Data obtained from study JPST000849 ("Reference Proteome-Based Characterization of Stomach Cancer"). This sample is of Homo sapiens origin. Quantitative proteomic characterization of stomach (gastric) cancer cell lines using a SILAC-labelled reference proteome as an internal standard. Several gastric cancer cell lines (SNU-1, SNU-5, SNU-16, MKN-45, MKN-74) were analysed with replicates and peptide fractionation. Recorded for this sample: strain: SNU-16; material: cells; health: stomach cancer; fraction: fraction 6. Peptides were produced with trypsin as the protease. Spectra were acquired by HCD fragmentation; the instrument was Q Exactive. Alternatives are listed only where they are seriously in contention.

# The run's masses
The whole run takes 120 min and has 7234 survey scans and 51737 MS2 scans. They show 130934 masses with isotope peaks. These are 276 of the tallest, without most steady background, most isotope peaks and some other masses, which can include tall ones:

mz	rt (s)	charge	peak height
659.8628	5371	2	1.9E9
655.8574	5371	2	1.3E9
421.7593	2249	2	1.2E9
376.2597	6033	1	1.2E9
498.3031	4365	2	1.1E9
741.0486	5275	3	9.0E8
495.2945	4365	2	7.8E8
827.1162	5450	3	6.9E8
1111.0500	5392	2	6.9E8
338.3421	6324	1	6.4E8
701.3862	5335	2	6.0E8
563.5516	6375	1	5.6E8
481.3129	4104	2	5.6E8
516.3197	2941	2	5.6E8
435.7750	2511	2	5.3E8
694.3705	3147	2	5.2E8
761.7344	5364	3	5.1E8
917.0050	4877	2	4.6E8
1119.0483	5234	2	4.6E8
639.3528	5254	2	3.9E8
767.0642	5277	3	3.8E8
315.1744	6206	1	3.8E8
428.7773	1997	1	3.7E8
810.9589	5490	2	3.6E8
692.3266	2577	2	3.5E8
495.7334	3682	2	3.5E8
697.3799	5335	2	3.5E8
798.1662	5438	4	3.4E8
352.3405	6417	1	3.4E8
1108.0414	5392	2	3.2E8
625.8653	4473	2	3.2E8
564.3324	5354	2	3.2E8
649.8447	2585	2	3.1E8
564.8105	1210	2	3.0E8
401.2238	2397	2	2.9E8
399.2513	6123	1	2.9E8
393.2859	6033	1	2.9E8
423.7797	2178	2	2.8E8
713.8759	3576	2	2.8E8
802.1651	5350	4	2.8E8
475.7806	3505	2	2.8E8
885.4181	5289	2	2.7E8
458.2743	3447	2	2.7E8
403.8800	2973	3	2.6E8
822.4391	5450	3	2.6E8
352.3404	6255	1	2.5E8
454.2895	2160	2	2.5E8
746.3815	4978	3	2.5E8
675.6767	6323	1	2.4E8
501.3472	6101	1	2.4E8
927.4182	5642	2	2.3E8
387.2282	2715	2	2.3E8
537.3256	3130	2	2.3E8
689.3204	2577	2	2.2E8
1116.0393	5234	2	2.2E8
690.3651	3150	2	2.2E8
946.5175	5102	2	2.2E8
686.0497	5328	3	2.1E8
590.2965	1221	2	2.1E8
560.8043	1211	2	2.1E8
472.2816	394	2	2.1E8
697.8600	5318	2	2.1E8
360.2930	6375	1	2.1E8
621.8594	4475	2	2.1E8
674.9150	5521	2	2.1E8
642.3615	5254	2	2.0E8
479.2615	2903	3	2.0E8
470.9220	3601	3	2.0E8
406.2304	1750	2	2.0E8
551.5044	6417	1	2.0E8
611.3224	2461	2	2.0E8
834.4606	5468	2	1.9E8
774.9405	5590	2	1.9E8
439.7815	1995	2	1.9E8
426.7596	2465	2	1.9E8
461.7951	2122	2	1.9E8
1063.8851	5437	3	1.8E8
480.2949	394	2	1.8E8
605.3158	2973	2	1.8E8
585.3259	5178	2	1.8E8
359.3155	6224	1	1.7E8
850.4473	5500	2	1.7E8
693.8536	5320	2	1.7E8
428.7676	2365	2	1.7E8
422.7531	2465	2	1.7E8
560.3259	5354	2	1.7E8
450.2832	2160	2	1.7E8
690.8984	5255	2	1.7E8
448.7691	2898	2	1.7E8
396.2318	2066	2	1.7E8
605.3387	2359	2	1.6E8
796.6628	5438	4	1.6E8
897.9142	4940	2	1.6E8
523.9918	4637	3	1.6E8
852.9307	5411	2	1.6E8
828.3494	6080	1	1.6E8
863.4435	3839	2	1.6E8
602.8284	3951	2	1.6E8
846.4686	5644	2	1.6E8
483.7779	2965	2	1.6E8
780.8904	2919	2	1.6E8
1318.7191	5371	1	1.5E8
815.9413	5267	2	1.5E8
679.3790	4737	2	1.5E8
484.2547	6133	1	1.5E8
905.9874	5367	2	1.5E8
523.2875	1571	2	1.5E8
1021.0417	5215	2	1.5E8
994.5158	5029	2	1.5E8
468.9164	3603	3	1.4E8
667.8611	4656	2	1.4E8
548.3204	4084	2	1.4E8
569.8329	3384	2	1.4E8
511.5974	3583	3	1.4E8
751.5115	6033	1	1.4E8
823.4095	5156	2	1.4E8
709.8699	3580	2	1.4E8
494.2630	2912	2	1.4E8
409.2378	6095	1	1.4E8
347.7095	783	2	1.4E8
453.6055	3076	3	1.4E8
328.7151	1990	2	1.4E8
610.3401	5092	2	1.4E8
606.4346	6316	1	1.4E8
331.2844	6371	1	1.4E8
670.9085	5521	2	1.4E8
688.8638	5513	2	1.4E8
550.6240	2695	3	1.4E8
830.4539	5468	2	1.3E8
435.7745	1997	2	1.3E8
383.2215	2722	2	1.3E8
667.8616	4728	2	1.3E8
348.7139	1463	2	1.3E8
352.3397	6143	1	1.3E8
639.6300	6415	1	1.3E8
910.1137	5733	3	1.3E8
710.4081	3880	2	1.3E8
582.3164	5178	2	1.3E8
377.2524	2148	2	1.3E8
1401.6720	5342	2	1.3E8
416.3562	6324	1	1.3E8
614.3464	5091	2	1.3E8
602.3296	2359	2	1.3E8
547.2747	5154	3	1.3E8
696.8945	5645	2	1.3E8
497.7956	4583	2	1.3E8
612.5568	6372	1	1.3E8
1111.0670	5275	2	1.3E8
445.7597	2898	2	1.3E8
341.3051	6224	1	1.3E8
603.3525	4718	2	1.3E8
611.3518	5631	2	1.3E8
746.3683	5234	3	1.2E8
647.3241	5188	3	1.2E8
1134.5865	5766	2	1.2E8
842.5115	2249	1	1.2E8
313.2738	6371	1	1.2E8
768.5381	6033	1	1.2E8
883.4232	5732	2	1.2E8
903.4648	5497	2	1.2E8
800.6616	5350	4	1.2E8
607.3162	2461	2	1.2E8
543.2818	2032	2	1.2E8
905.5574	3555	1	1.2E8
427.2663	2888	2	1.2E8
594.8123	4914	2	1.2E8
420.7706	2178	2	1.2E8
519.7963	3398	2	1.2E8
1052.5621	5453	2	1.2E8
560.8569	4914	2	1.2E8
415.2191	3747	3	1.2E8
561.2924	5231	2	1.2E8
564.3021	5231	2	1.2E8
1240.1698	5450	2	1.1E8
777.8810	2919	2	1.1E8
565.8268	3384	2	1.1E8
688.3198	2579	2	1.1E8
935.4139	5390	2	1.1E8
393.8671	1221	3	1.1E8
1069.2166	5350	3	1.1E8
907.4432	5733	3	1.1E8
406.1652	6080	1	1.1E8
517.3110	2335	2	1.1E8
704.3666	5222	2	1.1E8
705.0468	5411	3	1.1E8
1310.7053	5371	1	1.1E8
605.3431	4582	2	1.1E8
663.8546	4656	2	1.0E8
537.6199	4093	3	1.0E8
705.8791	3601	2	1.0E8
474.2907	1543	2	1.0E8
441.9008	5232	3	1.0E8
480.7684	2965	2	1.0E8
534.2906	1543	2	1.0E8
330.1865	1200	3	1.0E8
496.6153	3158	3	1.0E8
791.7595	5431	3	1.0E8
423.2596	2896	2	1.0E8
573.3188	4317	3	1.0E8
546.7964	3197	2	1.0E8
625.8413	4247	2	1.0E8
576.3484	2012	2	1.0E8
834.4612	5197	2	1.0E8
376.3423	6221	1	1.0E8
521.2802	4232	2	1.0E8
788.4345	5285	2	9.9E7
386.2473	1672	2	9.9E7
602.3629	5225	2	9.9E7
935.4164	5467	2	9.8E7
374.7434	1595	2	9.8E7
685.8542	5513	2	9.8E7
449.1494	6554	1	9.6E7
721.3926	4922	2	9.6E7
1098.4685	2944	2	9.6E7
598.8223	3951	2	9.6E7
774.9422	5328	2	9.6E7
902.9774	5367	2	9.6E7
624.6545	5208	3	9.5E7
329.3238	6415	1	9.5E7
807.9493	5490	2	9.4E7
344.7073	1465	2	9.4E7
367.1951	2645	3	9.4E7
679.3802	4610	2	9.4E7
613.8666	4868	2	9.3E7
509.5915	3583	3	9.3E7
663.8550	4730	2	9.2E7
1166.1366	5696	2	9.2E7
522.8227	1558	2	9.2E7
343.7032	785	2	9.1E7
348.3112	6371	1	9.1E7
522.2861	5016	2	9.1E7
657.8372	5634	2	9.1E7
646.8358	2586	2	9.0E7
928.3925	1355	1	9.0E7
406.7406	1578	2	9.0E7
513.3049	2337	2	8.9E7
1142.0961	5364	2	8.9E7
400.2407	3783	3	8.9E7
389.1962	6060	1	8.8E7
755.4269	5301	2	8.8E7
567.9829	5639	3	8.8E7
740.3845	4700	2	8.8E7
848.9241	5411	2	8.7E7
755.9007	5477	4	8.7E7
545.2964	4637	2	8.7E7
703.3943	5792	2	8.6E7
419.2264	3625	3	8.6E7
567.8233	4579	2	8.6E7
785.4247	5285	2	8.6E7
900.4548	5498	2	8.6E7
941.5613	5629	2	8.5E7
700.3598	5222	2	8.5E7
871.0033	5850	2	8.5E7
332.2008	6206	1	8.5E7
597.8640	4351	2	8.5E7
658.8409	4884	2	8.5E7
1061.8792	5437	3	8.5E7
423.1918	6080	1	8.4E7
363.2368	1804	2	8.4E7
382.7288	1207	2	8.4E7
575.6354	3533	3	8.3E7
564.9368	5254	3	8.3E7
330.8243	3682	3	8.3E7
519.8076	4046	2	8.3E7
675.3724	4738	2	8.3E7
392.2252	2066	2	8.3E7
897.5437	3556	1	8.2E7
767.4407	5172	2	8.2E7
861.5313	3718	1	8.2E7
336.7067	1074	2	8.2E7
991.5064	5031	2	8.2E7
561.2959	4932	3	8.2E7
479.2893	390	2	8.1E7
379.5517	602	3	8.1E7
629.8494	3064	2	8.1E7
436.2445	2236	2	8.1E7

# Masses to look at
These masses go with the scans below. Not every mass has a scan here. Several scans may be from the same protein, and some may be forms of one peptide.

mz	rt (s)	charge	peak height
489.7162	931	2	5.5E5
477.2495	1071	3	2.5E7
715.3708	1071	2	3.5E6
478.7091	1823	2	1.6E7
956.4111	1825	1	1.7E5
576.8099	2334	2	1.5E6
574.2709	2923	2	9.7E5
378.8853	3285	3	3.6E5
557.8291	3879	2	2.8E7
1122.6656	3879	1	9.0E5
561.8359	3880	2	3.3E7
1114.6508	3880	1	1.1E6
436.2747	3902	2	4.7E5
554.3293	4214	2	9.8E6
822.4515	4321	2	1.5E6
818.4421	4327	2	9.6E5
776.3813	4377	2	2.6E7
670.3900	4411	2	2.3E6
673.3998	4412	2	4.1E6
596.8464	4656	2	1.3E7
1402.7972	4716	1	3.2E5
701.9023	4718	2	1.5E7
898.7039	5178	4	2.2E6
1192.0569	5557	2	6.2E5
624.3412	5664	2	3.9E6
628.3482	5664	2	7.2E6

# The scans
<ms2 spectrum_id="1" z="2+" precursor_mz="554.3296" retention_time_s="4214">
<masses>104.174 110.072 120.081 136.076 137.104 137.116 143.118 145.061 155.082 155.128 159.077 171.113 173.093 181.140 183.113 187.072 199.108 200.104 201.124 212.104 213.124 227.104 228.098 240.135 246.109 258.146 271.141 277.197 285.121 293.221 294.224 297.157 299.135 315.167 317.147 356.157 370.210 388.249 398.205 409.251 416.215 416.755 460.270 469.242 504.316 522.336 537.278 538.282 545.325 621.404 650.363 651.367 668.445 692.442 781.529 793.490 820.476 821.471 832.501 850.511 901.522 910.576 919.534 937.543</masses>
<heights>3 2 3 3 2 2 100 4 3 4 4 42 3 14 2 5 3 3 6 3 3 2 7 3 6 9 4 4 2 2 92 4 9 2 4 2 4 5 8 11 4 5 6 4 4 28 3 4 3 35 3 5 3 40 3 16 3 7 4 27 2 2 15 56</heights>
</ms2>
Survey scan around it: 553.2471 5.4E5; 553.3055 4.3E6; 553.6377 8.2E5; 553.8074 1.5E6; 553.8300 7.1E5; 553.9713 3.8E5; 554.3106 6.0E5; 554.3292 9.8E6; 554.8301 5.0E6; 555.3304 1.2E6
Marked peaks:
ion	m/z
y1+ +R(+6)	181.140
y2+ +L	294.224
y3+ +D	409.251
y4+ +L	522.336
y5+ +V	621.404
y6+ +A	692.442
y7+ +T	793.490
y8+ +G	850.511
y9+ +S	937.543
b2+ +GL	171.113
b3+ +S	258.146
b4+ +G	315.167
b5+ +T	416.215
y2-NH3+	277.197
y8-H2O+	832.501
y8-H2O++	416.755
y9-H2O+	919.534
y9-H2O++	460.270
b3-H2O+	240.135
b4-H2O+	297.157
b5-H2O+	398.205
b6-H2O+	469.242
a2+	143.118
prec-H2O++	545.325
int SG	145.061
int TA-H2O	155.082
int GT	159.077
int TA	173.093
int LS-H2O	183.113
int LS	201.124
int SGT-H2O	228.098
int SGT	246.109
int SGTA	317.147
Best hit: GLSGTAVLDLR(+6)
Estimated confidence: 0.99

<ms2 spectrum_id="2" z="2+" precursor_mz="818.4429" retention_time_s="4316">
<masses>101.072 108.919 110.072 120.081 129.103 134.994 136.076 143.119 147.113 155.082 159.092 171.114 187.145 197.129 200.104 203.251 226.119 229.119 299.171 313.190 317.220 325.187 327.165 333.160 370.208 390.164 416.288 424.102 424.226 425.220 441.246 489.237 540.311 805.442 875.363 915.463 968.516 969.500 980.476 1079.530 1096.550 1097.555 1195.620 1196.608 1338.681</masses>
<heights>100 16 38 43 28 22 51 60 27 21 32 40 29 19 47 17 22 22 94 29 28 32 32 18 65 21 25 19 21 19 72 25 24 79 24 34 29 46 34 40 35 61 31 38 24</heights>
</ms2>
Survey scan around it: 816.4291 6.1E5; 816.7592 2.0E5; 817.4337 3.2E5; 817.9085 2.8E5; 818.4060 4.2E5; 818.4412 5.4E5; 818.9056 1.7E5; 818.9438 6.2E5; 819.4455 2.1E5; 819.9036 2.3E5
Marked peaks:
ion	m/z
y1+ +K	147.113
y3+ +GI	317.220
y4+ +V	416.288
y7+ +PYE	805.442
y8+ +Y	968.516
y9+ +Q	1096.550
y10+ +V	1195.620
b2+ +AV	171.114
b3+ +Q	299.171
b4+ +A	370.208
b5+ +A	441.246
b6+ +V	540.311
y1-H2O+	129.103
y9-NH3+	1079.530
b5-NH3+	424.226
a2+	143.119
int QA	200.104
int EV	229.119
int PYE	390.164
int PYEV	489.237
immonium Q	101.072
immonium Y	136.076
Best hit: AVQAAVQYPYEVGIK
Estimated confidence: 0.99

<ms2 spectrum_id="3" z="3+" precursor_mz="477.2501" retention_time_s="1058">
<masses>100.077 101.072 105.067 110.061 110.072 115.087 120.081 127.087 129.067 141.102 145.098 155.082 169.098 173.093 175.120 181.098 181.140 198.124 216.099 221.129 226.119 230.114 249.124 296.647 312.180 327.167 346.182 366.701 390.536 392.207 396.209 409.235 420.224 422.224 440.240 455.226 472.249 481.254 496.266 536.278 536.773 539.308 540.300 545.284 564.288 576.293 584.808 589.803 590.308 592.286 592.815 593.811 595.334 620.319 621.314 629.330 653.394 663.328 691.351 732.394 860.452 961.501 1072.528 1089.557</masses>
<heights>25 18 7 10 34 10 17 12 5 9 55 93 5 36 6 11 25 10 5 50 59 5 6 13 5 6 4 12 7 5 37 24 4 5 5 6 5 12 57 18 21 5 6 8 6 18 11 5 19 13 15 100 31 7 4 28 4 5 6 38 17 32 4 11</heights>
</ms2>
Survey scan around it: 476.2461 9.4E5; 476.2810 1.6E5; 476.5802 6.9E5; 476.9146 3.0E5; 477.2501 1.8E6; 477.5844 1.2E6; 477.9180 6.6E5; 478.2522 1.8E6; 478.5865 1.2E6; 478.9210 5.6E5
Marked peaks:
ion	m/z
y1+ +R(+6)	181.140
y2+ +M	312.180
y3+ +P	409.235
y4+ +S	496.266
y5+ +V	595.334
y6+ +H	732.394
y6++	366.701
y7+ +Q	860.452
y8+ +T	961.501
y8++	481.254
y9+ +Q	1089.557
y9++	545.284
y10++ +P	593.811
y10+++	396.209
y11++ +A	629.330
b2+ +AT	173.093
y3-NH3+	392.207
y8-H2O++	472.249
y9-NH3+	1072.528
y9-H2O++	536.278
y9-NH3++	536.773
y10-H2O++	584.808
y11-H2O++	620.319
b2-H2O+	155.082
b3-H2O+	226.119
a2+	145.098
int AP-CO	141.102
int AP	169.098
int QT	230.114
int PQT	327.167
int PQTQ	455.226
int PQTQH	592.286
int PQTQHV	691.351
immonium Q	101.072
immonium H	110.072
Best hit: ATAPQTQHVSPMR(+6)
Estimated confidence: 0.99

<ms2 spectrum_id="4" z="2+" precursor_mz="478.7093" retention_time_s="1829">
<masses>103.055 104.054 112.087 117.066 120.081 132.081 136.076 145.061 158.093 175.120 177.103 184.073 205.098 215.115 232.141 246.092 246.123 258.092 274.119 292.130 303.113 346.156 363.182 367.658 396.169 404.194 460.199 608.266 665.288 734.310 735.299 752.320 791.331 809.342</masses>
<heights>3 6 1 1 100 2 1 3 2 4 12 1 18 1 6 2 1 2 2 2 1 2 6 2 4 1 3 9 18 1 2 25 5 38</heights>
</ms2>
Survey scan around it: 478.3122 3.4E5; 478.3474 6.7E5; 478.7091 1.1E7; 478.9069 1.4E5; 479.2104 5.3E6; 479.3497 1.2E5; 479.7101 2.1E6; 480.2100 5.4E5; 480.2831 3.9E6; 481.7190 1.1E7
Marked peaks:
ion	m/z
y1+ +R	175.120
y2+ +G	232.141
y3+ +M	363.182
y5+ +MN	608.266
y6+ +G	665.288
y7+ +S	752.320
y8+ +G	809.342
b2+ +FG	205.098
b3+ +S	292.130
y1-NH3+	158.093
y2-NH3+	215.115
y3-NH3+	346.156
y4-NH3+	460.199
y7-H2O+	734.310
y7-NH3+	735.299
y7-H2O++	367.658
y8-H2O+	791.331
y8-H2O++	396.169
b3-H2O+	274.119
a2+	177.103
int GS-CO	117.066
int GS	145.061
int MN	246.092
int GMN	303.113
immonium M	104.054
immonium R-NH3	112.087
immonium F	120.081
Best hit: FGSGMNMGR
Estimated confidence: 0.99

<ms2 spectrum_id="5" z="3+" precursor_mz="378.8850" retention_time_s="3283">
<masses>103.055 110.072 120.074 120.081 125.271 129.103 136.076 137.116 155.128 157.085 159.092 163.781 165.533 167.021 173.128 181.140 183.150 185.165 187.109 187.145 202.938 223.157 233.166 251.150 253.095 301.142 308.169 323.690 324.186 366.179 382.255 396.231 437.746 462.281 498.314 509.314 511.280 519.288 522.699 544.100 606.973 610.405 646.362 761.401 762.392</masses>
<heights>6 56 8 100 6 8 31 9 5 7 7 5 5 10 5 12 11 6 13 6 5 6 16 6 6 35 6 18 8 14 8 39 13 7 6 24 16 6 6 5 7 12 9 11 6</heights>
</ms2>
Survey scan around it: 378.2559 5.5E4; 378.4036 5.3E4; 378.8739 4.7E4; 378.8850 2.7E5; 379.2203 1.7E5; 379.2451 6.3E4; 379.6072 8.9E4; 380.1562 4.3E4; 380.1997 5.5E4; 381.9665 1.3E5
Marked peaks:
ion	m/z
y1+ +R(+6)	181.140
y4+ +GGT	396.231
y5+ +I	509.314
y6++ +H	323.690
y7+ +D	761.401
y8++ +L	437.746
y9++ +F	511.280
a2+	233.166
int HI-CO	223.157
int HI	251.150
int DH	253.095
int LDH	366.179
immonium H	110.072
immonium F	120.081
Best hit: IFLDHIGGTR(+6)
Estimated confidence: 0.99

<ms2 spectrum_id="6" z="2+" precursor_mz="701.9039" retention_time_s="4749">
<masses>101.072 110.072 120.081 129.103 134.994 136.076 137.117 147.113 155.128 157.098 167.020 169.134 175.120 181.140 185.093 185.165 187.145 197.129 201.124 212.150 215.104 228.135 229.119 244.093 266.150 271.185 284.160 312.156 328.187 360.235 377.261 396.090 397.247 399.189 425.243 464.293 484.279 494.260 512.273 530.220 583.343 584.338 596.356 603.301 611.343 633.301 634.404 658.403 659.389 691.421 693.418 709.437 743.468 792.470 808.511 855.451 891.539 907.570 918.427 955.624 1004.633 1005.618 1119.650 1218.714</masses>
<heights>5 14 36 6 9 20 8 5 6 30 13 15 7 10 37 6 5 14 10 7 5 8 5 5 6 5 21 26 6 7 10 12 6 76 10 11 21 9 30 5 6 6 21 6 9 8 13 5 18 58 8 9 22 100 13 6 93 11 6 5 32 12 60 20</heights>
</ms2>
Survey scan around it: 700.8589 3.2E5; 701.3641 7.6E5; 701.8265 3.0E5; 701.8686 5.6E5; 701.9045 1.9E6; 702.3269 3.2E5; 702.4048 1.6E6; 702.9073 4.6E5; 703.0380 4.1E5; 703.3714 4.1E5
Marked peaks:
ion	m/z
y1+ +R(+6)	181.140
y3+ +PV	377.261
y4+ +S	464.293
y6+ +GI	634.404
y7+ +G	691.421
y8+ +T	792.470
y9+ +V	891.539
y11+ +DI	1119.650
y12+ +V	1218.714
b2+ +SP	185.093
b3+ +V	284.160
b4+ +D	399.189
b5+ +I	512.273
b6+ +V	611.343
y3-NH3+	360.235
b3-H2O+	266.150
b5-H2O+	494.260
a2+	157.098
a5+	484.279
a6+	583.343
int PV-CO	169.134
int PV	197.129
int VT	201.124
int VD	215.104
int GGI	228.135
int DI	229.119
int PVD	312.156
int VDI	328.187
int ISPV	397.247
int PVDI	425.243
Best hit: SPVDIVTGGISPVR(+6)
Estimated confidence: 0.99

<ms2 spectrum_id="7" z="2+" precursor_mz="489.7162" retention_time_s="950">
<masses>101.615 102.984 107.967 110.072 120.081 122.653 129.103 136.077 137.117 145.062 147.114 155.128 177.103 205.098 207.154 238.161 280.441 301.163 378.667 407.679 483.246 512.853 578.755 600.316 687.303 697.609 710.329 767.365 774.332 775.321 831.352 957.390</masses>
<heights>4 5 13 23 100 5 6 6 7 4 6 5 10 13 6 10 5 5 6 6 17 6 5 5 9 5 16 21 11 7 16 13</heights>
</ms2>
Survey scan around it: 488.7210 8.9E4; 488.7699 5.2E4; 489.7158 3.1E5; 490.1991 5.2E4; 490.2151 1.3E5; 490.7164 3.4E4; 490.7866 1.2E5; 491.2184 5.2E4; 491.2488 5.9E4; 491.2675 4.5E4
Against scan 4, this peptide measures about 22.01 Da heavier. Recurring here: scan 4's b2+. Moved by the same mass: that scan's y6+ to 687.303, y7+ to 774.332, y8+ to 831.352.
Marked peaks:
ion	m/z
y2+ +GR(+6)	238.161
y4+ +NM	483.246
y6+ +GM(ox)	687.303
y7+ +S	774.332
y8+ +G	831.352
b2+ +FG	205.098
y7-H2O++	378.667
a2+	177.103
int GS	145.062
immonium F	120.081
Best hit: FGSGM(ox)NMGR(+6)
Estimated confidence: 0.95

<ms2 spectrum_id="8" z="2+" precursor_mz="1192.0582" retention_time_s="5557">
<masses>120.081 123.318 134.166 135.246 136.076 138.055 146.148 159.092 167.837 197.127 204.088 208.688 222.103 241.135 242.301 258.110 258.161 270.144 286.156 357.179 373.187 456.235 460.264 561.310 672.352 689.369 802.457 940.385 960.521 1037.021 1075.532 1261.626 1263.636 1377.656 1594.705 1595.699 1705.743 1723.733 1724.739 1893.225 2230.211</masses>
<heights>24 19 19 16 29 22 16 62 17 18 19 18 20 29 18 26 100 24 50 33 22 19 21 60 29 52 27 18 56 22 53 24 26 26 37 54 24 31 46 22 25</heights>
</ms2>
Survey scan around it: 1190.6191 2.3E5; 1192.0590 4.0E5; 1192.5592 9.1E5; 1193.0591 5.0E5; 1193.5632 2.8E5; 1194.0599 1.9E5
Marked peaks:
ion	m/z
y4+	460.264
y5+ +T	561.310
y6+ +Q	689.369
y7+ +I	802.457
y9+ +SA	960.521
y10+ +D	1075.532
y11+ +W	1261.626
y14+ +SMD	1594.705
b2+ +WV	286.156
b3+ +S	373.187
y6-NH3+	672.352
y15-H2O+	1705.743
a2+	258.161
immonium F	120.081
immonium W	159.092
y14+ isotope	1595.699
Best hit: WVSTSVESMDWDSAIQTGFTK(+8)
Estimated confidence: 0.99

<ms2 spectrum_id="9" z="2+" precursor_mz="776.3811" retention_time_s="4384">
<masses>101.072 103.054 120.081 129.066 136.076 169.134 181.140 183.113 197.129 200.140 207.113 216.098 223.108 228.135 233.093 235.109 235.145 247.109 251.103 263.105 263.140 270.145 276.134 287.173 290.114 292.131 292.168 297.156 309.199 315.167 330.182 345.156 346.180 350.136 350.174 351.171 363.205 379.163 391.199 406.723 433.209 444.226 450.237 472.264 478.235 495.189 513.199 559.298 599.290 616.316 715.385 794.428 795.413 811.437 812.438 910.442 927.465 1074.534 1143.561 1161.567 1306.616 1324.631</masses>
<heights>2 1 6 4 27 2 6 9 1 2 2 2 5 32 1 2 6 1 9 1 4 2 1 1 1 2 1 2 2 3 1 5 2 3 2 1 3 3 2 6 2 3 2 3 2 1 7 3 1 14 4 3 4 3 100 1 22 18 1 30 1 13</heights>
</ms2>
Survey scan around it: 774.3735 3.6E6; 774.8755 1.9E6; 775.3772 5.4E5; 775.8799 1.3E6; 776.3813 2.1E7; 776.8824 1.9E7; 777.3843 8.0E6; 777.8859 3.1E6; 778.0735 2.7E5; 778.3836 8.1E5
Marked peaks:
ion	m/z
y1+ +R(+6)	181.140
y2+ +Q	309.199
y3+ +Y	472.264
y4+ +S	559.298
y5+ +G	616.316
y6+ +V	715.385
y7+ +P	812.438
y7++	406.723
y8+ +D	927.465
y9+ +F	1074.534
y10+ +S	1161.567
y11+ +Y	1324.631
b2+ +GA	129.066
b3+ +V	228.135
b4+ +Y	391.199
b5+ +S	478.235
y5-NH3+	599.290
y7-H2O+	794.428
y7-NH3+	795.413
y8-NH3+	910.442
y10-H2O+	1143.561
y11-H2O+	1306.616
a2+	101.072
a3+	200.140
a4+	363.205
a5+	450.237
int PV-CO	169.134
int PV	197.129
int SF-CO	207.113
int YS-CO	223.108
int YS-H2O	233.093
int SF	235.109
int VY-CO	235.145
int YS	251.103
int FD	263.105
int VY	263.140
int YQ	292.131
int SFD	350.136
int VYS	350.174
int SYQ	379.163
int YSFD	513.199
immonium F	120.081
immonium Y	136.076
Best hit: GAVYSFDPVGSYQR(+6)
Estimated confidence: 0.99

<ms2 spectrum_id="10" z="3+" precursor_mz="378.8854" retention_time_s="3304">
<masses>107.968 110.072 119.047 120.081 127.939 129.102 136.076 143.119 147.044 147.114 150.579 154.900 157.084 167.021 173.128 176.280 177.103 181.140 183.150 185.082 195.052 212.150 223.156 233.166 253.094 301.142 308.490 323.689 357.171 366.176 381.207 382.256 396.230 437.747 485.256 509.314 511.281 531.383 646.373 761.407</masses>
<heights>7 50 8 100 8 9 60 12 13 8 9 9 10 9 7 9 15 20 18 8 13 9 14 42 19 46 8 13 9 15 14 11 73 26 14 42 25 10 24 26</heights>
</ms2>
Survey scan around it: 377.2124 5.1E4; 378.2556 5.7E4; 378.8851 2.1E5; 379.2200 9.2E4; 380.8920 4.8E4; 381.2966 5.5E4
The same precursor as scan 5 and at about the same time. Recurring here: that scan's y1+, y4+, y5+, y6++, y7+, y8++ and y9++.
Marked peaks:
ion	m/z
y1+ +R(+6)	181.140
y4+ +GGT	396.230
y5+ +I	509.314
y6+ +H	646.373
y6++	323.689
y7+ +D	761.407
y7++	381.207
y8++ +L	437.747
y9++ +F	511.281
a2+	233.166
int DH	253.094
int LDH	366.176
immonium H	110.072
immonium F	120.081
Best hit: IFLDHIGGTR(+6)
Estimated confidence: 0.99

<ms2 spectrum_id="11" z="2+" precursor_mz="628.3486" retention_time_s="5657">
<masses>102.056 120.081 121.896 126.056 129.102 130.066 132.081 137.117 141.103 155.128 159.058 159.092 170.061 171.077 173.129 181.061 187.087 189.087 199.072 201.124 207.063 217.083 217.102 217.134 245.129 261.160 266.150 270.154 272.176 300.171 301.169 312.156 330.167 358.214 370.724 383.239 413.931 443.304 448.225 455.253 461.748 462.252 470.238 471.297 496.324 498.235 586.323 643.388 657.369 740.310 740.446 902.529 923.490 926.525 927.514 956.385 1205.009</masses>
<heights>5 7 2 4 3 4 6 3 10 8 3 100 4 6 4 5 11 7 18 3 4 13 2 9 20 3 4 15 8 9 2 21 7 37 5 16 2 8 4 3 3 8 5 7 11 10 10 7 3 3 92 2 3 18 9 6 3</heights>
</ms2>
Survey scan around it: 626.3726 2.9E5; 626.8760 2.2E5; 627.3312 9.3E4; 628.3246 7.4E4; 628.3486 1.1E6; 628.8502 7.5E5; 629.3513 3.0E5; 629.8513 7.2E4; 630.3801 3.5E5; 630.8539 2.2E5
Marked peaks:
ion	m/z
y1+ +K(+8)	155.128
y2+ +D	270.154
y3+ +I	383.239
y4+ +L	496.324
y5+ +F	643.388
y6+ +P	740.446
y6++	370.724
y7+ +W	926.525
b2+ +ES	217.083
b3+ +L	330.167
y1-H2O+	137.117
y7-NH3++	455.253
b2-H2O+	199.072
b3-H2O+	312.156
b4-H2O+	498.235
a1+	102.056
a2+	189.087
int SL-CO	173.129
int SL	201.124
int PF-CO	217.134
int PF	245.129
int FL	261.160
int LW-CO	272.176
int LW	300.171
int PFL	358.214
int PFLI	471.297
int PFLID	586.323
immonium F	120.081
immonium W	159.092
Best hit: ESLWPFLIDK(+8)
Estimated confidence: 0.99

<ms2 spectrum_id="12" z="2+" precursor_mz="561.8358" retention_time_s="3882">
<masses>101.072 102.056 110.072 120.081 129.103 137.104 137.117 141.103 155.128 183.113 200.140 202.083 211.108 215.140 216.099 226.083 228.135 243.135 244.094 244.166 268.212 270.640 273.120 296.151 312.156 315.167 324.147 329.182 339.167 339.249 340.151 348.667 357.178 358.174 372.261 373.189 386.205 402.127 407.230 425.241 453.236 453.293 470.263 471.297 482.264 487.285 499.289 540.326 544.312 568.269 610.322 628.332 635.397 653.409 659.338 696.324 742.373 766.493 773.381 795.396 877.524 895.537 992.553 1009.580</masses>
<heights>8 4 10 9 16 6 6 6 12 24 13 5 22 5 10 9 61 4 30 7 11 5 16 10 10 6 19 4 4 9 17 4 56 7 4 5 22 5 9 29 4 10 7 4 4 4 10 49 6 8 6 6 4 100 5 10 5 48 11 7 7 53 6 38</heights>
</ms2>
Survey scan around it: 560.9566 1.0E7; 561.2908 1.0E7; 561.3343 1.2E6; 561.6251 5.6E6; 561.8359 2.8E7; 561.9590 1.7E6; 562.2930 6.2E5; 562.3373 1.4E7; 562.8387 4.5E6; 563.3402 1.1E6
Marked peaks:
ion	m/z
y1+ +K(+8)	155.128
y2+ +L	268.212
y3+ +A	339.249
y4+ +N	453.293
y5+ +S	540.326
y6+ +L	653.409
y7+ +I	766.493
y8+ +E	895.537
y9+ +N	1009.580
b2+ +IN	228.135
b3+ +E	357.178
b4+ +I	470.263
y1-H2O+	137.117
y6-H2O+	635.397
y8-H2O+	877.524
y9-NH3+	992.553
b2-NH3+	211.108
b3-H2O+	339.167
b3-NH3+	340.151
b4-NH3+	453.236
a2+	200.140
a3+	329.182
int SN	202.083
int EI-CO	215.140
int NE-CO	216.099
int NE-H2O	226.083
int EI	243.135
int NE	244.094
int SNA	273.120
int LSN	315.167
int LSNA	386.205
immonium E	102.056
Best hit: INEILSNALK(+8)
Estimated confidence: 0.99

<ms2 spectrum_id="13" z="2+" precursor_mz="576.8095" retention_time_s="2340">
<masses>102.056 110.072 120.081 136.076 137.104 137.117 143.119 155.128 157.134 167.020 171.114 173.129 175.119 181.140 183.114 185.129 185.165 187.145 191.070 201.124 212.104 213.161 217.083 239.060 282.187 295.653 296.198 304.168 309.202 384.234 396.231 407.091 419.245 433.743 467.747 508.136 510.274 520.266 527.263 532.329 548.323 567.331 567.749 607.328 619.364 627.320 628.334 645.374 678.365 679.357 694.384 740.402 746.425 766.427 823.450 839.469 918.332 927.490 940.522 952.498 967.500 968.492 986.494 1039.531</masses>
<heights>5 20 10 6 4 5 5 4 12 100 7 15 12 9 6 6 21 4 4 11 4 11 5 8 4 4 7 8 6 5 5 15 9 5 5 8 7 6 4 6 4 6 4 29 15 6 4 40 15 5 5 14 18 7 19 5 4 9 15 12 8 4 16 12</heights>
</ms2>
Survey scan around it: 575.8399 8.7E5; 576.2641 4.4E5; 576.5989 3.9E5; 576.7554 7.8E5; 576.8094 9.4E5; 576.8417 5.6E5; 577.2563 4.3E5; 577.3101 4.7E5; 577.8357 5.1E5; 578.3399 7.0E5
Marked peaks:
ion	m/z
y1+ +R(+6)	181.140
y2+ +T	282.187
y3+ +H	419.245
y4+ +I	532.329
y5+ +S	619.364
y6+ +F	766.427
y7+ +G	823.450
y8+ +E	952.498
y9+ +S	1039.531
y9++	520.266
b2+ +LS	201.124
y8-H2O++	467.747
b2-H2O+	183.114
a2+	173.129
immonium E	102.056
immonium H	110.072
immonium F	120.081
Best hit: LSEGFSIHTR(+6)
Estimated confidence: 0.99

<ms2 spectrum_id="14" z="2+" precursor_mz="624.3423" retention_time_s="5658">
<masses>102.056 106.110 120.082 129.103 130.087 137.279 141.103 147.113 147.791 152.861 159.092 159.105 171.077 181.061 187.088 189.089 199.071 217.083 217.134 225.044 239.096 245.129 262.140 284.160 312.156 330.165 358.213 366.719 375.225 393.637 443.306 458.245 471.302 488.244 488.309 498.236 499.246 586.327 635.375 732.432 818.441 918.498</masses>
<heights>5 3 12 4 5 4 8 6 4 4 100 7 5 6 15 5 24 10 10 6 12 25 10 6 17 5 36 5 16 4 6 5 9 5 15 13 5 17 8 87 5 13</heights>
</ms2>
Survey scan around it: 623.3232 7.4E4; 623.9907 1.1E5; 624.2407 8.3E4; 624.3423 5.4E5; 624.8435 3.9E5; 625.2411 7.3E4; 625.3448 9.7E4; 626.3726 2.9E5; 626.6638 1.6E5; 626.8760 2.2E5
Relative to scan 11, the neutral mass is about 8.01 Da lighter. Shared peaks include scan 11's b2+ and b3+. Moved by the same mass: that scan's y1+ to 147.113, y2+ to 262.140, y3+ to 375.225, y4+ to 488.309, y5+ to 635.375.
Marked peaks:
ion	m/z
y1+ +K	147.113
y2+ +D	262.140
y3+ +I	375.225
y4+ +L	488.309
y5+ +F	635.375
y6+ +P	732.432
y6++	366.719
b2+ +ES	217.083
b3+ +L	330.165
y1-H2O+	129.103
y1-NH3+	130.087
b2-H2O+	199.071
b3-H2O+	312.156
b4-H2O+	498.236
a1+	102.056
a2+	189.089
int PF-CO	217.134
int PF	245.129
int PFL	358.213
int PFLID	586.327
immonium F	120.082
immonium W	159.092
Best hit: ESLWPFLIDK
Estimated confidence: 0.99

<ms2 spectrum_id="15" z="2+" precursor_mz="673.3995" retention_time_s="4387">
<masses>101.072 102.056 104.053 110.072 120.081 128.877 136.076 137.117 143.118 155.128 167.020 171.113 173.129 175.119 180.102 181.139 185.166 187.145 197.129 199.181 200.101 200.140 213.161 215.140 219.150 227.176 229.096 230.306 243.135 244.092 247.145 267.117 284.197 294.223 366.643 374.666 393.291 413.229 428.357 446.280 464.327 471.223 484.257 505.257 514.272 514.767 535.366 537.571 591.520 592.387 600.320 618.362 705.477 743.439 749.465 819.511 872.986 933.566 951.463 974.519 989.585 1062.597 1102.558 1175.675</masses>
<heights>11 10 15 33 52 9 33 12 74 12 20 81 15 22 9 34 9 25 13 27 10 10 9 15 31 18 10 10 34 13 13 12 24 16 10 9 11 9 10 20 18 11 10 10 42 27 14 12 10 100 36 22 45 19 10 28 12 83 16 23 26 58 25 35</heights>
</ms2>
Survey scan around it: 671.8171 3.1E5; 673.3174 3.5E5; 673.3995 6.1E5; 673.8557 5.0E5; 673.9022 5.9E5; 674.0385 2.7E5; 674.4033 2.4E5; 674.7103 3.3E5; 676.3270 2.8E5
Marked peaks:
ion	m/z
y1+ +R(+6)	181.139
y2+ +L	294.223
y3+ +V	393.291
y4+ +A	464.327
y5+ +A	535.366
y6+ +G	592.387
y7+ +L	705.477
y8+ +N	819.511
y9+ +N	933.566
y10+ +E	1062.597
y11+ +L	1175.675
b2+ +AV	171.113
b3+ +L	284.197
a2+	143.118
int VL-CO	185.166
int GAA	200.101
int VL	213.161
int LE-CO	215.140
int LE	243.135
int EN	244.092
int LENN	471.223
immonium E	102.056
Best hit: AVLENNLGAAVLR(+6)
Estimated confidence: 0.99

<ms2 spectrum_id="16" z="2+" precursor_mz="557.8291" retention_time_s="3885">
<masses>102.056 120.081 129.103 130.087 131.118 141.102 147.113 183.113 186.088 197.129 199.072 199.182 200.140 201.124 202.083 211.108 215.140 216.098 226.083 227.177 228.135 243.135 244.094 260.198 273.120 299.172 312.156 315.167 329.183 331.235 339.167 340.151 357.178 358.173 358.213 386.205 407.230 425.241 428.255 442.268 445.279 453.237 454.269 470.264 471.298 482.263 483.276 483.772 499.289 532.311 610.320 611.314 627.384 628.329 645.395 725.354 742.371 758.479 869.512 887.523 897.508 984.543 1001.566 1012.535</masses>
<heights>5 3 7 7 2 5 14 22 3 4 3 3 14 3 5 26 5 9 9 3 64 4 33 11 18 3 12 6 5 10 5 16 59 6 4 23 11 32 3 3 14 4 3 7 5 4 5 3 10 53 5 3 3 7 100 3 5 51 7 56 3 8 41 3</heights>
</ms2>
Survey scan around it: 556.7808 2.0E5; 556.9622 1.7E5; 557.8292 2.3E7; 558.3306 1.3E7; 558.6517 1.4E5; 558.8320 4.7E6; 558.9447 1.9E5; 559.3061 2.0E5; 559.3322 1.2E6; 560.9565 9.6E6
Compared with scan 12, this peptide measures about 8.01 Da lighter. The peaks in common include that scan's b2+, b3+ and b4+. Shifted by that mass: scan 12's y1+ to 147.113, y2+ to 260.198, y3+ to 331.235, y4+ to 445.279, y5+ to 532.311.
Marked peaks:
ion	m/z
y1+ +K	147.113
y2+ +L	260.198
y3+ +A	331.235
y4+ +N	445.279
y5+ +S	532.311
y6+ +L	645.395
y7+ +I	758.479
y8+ +E	887.523
y9+ +N	1001.566
b2+ +IN	228.135
b3+ +E	357.178
b4+ +I	470.264
y1-H2O+	129.103
y1-NH3+	130.087
y4-NH3+	428.255
y6-H2O+	627.384
y8-H2O+	869.512
y9-NH3+	984.543
b2-NH3+	211.108
b3-H2O+	339.167
b3-NH3+	340.151
b4-NH3+	453.237
a2+	200.140
a3+	329.183
a4+	442.268
int LS-H2O	183.113
int NA	186.088
int IL-CO	199.182
int LS	201.124
int SN	202.083
int EI-CO	215.140
int NE-CO	216.098
int NE-H2O	226.083
int IL	227.177
int EI	243.135
int NE	244.094
int SNA	273.120
int NAL	299.172
int LSN	315.167
int LSNA	386.205
immonium E	102.056
Best hit: INEILSNALK
Estimated confidence: 0.99

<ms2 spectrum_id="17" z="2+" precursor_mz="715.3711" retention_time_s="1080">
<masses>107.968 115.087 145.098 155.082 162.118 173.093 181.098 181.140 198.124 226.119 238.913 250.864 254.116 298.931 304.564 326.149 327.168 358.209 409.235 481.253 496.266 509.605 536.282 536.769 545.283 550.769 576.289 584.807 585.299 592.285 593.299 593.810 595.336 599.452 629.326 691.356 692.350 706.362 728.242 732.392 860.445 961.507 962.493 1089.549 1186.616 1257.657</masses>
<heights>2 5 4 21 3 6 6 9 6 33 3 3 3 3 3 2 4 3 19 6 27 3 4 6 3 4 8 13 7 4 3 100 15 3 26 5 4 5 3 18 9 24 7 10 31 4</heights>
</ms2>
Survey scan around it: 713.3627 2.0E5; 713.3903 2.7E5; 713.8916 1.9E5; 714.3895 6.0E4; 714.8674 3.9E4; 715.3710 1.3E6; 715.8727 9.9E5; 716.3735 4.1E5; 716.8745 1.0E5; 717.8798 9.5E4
The same neutral mass as scan 3, at another charge and at about the same time. Recurring here: that scan's y6+, y7+, y8+, y8++, y9+, y9++, y10++ and y11++.
Marked peaks:
ion	m/z
y1+ +R(+6)	181.140
y3+ +PM	409.235
y4+ +S	496.266
y5+ +V	595.336
y6+ +H	732.392
y7+ +Q	860.445
y8+ +T	961.507
y8++	481.253
y9+ +Q	1089.549
y9++	545.283
y10+ +P	1186.616
y10++	593.810
y11+ +A	1257.657
y11++	629.326
b2+ +AT	173.093
y9-H2O++	536.282
y9-NH3++	536.769
y10-H2O++	584.807
y10-NH3++	585.299
b2-H2O+	155.082
b3-H2O+	226.119
b11-H2O++	550.769
a2+	145.098
prec-H2O++	706.362
int PQT	327.168
int PQTQH	592.285
int PQTQHV	691.356
Best hit: ATAPQTQHVSPMR(+6)
Estimated confidence: 0.99

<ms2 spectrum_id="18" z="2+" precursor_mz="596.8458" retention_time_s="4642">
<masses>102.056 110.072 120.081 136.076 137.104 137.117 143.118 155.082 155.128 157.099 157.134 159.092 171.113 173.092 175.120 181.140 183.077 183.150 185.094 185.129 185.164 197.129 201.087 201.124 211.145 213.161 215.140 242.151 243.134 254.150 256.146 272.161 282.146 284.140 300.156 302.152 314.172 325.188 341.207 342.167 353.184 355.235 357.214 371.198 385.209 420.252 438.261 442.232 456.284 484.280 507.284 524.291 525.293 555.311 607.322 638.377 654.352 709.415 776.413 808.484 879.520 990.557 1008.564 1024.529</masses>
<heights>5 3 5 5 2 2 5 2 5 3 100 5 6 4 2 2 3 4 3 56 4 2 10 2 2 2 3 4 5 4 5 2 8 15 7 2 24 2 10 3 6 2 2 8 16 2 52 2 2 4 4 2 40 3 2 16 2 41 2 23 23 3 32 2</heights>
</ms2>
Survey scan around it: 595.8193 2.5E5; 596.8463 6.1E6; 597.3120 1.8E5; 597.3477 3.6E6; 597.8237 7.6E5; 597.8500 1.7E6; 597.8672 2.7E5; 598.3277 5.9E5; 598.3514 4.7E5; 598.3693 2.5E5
Marked peaks:
ion	m/z
y1+ +K(+8)	155.128
y2+ +W	341.207
y3+ +P	438.261
y4+ +S	525.293
y5+ +I	638.377
y6+ +A	709.415
y7+ +V	808.484
y8+ +A	879.520
y9+ +E	1008.564
b2+ +AI	185.129
b3+ +E	314.172
b4+ +A	385.209
b5+ +V	484.280
b6+ +A	555.311
y1-H2O+	137.117
y3-H2O+	420.252
y4-H2O+	507.284
y9-H2O+	990.557
a2+	157.134
a4+	357.214
a5+	456.284
int AV-CO	143.118
int SP-CO	157.099
int AV	171.113
int EA-CO	173.092
int EA-H2O	183.077
int SP	185.094
int EA	201.087
int IS	201.124
int IE-CO	215.140
int AVA	242.151
int IE	243.134
int AIS-H2O	254.150
int PW-CO	256.146
int AIS	272.161
int EAV-H2O	282.146
int PW	284.140
int EAV	300.156
int AVAI	355.235
immonium E	102.056
immonium W	159.092
Best hit: AIEAVAISPWK(+8)
Estimated confidence: 0.99

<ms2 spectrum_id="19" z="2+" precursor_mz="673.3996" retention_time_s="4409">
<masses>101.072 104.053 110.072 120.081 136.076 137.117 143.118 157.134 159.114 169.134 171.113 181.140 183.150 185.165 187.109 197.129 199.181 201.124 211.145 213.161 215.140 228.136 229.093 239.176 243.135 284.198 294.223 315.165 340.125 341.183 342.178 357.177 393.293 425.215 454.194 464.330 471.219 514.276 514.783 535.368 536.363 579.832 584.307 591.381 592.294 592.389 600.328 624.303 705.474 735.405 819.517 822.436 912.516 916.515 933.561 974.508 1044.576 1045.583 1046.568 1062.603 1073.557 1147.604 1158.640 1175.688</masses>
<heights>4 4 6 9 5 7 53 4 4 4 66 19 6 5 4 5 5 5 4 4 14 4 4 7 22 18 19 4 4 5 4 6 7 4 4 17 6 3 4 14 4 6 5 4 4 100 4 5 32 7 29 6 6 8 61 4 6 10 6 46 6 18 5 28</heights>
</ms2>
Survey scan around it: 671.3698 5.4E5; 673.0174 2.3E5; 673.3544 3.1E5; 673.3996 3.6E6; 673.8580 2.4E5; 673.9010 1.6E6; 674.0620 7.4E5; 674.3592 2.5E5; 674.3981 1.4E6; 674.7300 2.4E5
Same precursor as scan 15 and at about the same time. Recurring here: that scan's y4+, y5+, y6+, y7+, y8+, y9+, y10+ and y11+.
Marked peaks:
ion	m/z
y1+ +R(+6)	181.140
y2+ +L	294.223
y3+ +V	393.293
y4+ +A	464.330
y5+ +A	535.368
y6+ +G	592.389
y7+ +L	705.474
y8+ +N	819.517
y9+ +N	933.561
y10+ +E	1062.603
y11+ +L	1175.688
b2+ +AV	171.113
b3+ +L	284.198
y10-NH3+	1045.583
y11-NH3++	579.832
b6-NH3+	624.303
a2+	143.118
int VL-CO	185.165
int VL	213.161
int LE-CO	215.140
int NL	228.136
int NN	229.093
int LE	243.135
int NNL	342.178
int LEN	357.177
int LENN	471.219
Best hit: AVLENNLGAAVLR(+6)
Estimated confidence: 0.99

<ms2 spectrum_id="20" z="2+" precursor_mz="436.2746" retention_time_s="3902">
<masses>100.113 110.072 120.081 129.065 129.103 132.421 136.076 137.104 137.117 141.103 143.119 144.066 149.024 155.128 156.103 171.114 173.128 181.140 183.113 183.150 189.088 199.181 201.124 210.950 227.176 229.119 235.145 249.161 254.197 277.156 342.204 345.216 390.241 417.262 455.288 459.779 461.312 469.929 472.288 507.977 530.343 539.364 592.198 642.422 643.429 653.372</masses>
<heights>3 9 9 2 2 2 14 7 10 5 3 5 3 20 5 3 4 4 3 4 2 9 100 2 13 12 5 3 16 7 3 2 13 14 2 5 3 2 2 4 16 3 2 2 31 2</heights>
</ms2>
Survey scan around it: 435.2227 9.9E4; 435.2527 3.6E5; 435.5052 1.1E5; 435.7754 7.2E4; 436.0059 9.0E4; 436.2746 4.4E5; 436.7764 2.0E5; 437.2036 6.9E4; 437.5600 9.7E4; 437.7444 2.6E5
Marked peaks:
ion	m/z
y1+ +K(+8)	155.128
y2+ +V	254.197
y3+ +Y	417.262
y4+ +L	530.343
y5+ +I	643.429
b2+ +DI	229.119
b3+ +I	342.204
b4+ +L	455.288
y1-H2O+	137.117
a2+	201.124
int II-CO	199.181
int II	227.176
int LY-CO	249.161
int LY	277.156
int ILY	390.241
immonium Y	136.076
Best hit: DIILYVK(+8)
Estimated confidence: 0.99

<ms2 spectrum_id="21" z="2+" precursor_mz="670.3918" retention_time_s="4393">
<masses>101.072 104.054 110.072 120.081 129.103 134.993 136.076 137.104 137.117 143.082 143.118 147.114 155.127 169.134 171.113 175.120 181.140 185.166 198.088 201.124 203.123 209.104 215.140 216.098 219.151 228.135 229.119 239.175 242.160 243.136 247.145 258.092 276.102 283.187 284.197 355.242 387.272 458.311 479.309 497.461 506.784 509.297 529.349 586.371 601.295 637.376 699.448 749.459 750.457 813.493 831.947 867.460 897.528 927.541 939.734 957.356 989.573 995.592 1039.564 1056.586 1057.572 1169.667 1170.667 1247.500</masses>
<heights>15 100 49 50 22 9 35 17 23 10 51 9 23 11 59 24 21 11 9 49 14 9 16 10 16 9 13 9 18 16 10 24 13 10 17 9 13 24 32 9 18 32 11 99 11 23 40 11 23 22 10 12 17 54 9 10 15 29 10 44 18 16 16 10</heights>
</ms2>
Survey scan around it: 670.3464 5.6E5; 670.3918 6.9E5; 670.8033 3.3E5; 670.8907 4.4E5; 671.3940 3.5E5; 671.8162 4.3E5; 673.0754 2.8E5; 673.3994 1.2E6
Relative to scan 15, this peptide measures about 6.02 Da lighter. Shared peaks include that scan's b2+ and b3+. Moved by the same mass: that scan's y1+ to 175.120, y3+ to 387.272, y4+ to 458.311, y5+ to 529.349, y6+ to 586.371.
Marked peaks:
ion	m/z
y1+ +R	175.120
y3+ +VL	387.272
y4+ +A	458.311
y5+ +A	529.349
y6+ +G	586.371
y7+ +L	699.448
y8+ +N	813.493
y9+ +N	927.541
y10+ +E	1056.586
y11+ +L	1169.667
b2+ +AV	171.113
b3+ +L	284.197
y10-NH3+	1039.564
a2+	143.118
y11+ isotope	1170.667
Best hit: AVLENNLGAAVLR
Estimated confidence: 0.99

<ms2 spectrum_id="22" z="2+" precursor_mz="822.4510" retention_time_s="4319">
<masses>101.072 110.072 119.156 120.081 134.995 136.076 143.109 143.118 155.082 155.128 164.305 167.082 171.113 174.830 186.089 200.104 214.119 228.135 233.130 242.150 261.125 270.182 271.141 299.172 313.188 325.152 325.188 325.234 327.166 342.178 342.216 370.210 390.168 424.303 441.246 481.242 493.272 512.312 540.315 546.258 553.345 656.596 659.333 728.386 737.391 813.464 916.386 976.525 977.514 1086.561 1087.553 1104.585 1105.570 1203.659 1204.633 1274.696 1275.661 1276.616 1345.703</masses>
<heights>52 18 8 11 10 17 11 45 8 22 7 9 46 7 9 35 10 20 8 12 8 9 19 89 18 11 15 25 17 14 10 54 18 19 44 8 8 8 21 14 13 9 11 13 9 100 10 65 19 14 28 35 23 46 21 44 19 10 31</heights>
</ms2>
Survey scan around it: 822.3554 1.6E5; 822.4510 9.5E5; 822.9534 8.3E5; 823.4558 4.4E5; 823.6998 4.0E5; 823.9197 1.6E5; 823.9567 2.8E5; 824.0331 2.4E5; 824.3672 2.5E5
Against scan 2, this peptide measures about 8.02 Da heavier. The peaks in common include that scan's b2+, b3+, b4+, b5+ and b6+. Shifted by that mass: that scan's y1+ to 155.128, y3+ to 325.234, y4+ to 424.303, y7+ to 813.464, y8+ to 976.525.
Marked peaks:
ion	m/z
y1+ +K(+8)	155.128
y3+ +GI	325.234
y4+ +V	424.303
y5+ +E	553.345
y7+ +PY	813.464
y8+ +Y	976.525
y9+ +Q	1104.585
y10+ +V	1203.659
y11+ +A	1274.696
y13++ +QA	737.391
b2+ +AV	171.113
b3+ +Q	299.172
b4+ +A	370.210
b5+ +A	441.246
b6+ +V	540.315
y9-NH3+	1087.553
y13-H2O++	728.386
a2+	143.118
a4+	342.216
int QA	200.104
int VQ	228.135
int YP-CO	233.130
int AAV	242.150
int YP	261.125
int VGI	270.182
int QAA	271.141
int PYE	390.168
int PYEVG	546.258
immonium Q	101.072
immonium Y	136.076
Best hit: AVQAAVQYPYEVGIK(+8)
Estimated confidence: 0.99

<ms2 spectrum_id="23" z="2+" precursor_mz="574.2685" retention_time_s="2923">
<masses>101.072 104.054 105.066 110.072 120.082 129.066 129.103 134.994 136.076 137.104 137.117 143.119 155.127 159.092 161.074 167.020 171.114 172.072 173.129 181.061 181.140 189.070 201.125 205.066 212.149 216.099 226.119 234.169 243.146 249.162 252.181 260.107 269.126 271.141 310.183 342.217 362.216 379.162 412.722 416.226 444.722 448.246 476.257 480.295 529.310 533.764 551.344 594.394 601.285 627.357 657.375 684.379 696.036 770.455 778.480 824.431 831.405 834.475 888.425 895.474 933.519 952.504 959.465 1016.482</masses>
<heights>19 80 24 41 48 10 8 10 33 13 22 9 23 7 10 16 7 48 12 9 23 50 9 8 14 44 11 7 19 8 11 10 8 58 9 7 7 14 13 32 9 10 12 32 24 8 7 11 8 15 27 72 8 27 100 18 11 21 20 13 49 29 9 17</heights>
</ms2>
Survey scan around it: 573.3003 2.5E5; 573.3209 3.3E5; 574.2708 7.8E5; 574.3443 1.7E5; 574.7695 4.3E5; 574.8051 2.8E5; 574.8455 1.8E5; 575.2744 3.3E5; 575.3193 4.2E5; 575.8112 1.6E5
Marked peaks:
ion	m/z
y1+ +R(+6)	181.140
y2+ +E	310.183
y4+ +GL	480.295
y5+ +F	627.357
y6+ +G	684.379
y7+ +M(ox)	831.405
y8+ +G	888.425
y8++	444.722
y9+ +A	959.465
y10+ +G	1016.482
b2+ +MG	189.070
b3+ +A	260.107
y8-CH4SO++	412.722
y9-CH4SO+	895.474
a2+	161.074
immonium M	104.054
immonium F	120.082
Best hit: MGAGM(ox)GFGLER(+6)
Estimated confidence: 0.90

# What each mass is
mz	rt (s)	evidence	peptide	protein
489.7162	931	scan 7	FGSGM(ox)NMGR(+6)	HNRNPM
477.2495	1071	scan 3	ATAPQTQHVSPMR(+6)	EEF1D
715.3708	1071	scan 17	ATAPQTQHVSPMR(+6)	EEF1D
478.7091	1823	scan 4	FGSGMNMGR	HNRNPM
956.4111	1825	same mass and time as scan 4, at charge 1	FGSGMNMGR	HNRNPM
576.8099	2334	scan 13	LSEGFSIHTR(+6)	PSMB1
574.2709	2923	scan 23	MGAGM(ox)GFGLER(+6)	HNRNPM
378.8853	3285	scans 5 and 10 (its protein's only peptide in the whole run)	IFLDHIGGTR(+6)	YPEL5 (rests on one peptide)
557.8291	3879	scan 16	INEILSNALK	HNRNPM
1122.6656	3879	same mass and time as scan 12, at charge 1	INEILSNALK(+8)	HNRNPM
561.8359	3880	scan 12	INEILSNALK(+8)	HNRNPM
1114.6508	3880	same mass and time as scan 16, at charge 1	INEILSNALK	HNRNPM
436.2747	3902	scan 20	DIILYVK(+8)	BZW1
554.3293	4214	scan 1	GLSGTAVLDLR(+6)	RNPEP
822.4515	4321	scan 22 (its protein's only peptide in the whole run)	AVQAAVQYPYEVGIK(+8)	EHHADH (rests on one peptide)
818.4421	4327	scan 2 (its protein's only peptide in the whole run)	AVQAAVQYPYEVGIK	EHHADH (rests on one peptide)
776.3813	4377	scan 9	GAVYSFDPVGSYQR(+6)	PSMB1
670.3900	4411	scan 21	AVLENNLGAAVLR	MAT2B
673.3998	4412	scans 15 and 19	AVLENNLGAAVLR(+6)	MAT2B
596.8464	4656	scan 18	AIEAVAISPWK(+8)	RNPEP
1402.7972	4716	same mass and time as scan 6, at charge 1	SPVDIVTGGISPVR(+6)	LRBA
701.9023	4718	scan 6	SPVDIVTGGISPVR(+6)	LRBA
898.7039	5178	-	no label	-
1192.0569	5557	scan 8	WVSTSVESMDWDSAIQTGFTK(+8)	HEBP2
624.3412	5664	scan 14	ESLWPFLIDK	MAT2B
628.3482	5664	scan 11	ESLWPFLIDK(+8)	MAT2B

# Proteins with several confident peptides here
- Scans 1 and 18: 2 peptides of Aminopeptidase B (RNPEP, Q9H4A4). These scans cover residues 58-68 and 521-531 of its 650 residues.
- Scans 4, 7, 12, 16 and 23: 3 peptides of Heterogeneous nuclear ribonucleoprotein M (HNRNPM, P52272). These scans cover residues 363-381 and 486-496 of its 730 residues.
- Scans 9 and 13: 2 peptides of Proteasome subunit beta type-1 (PSMB1, P20618). These scans cover residues 57-66 and 147-160 of its 241 residues.
- Scans 11, 14, 15, 19 and 21: 2 peptides of Methionine adenosyltransferase 2 subunit beta (MAT2B, Q9NZL9). These scans cover residues 169-181 and 317-326 of its 334 residues.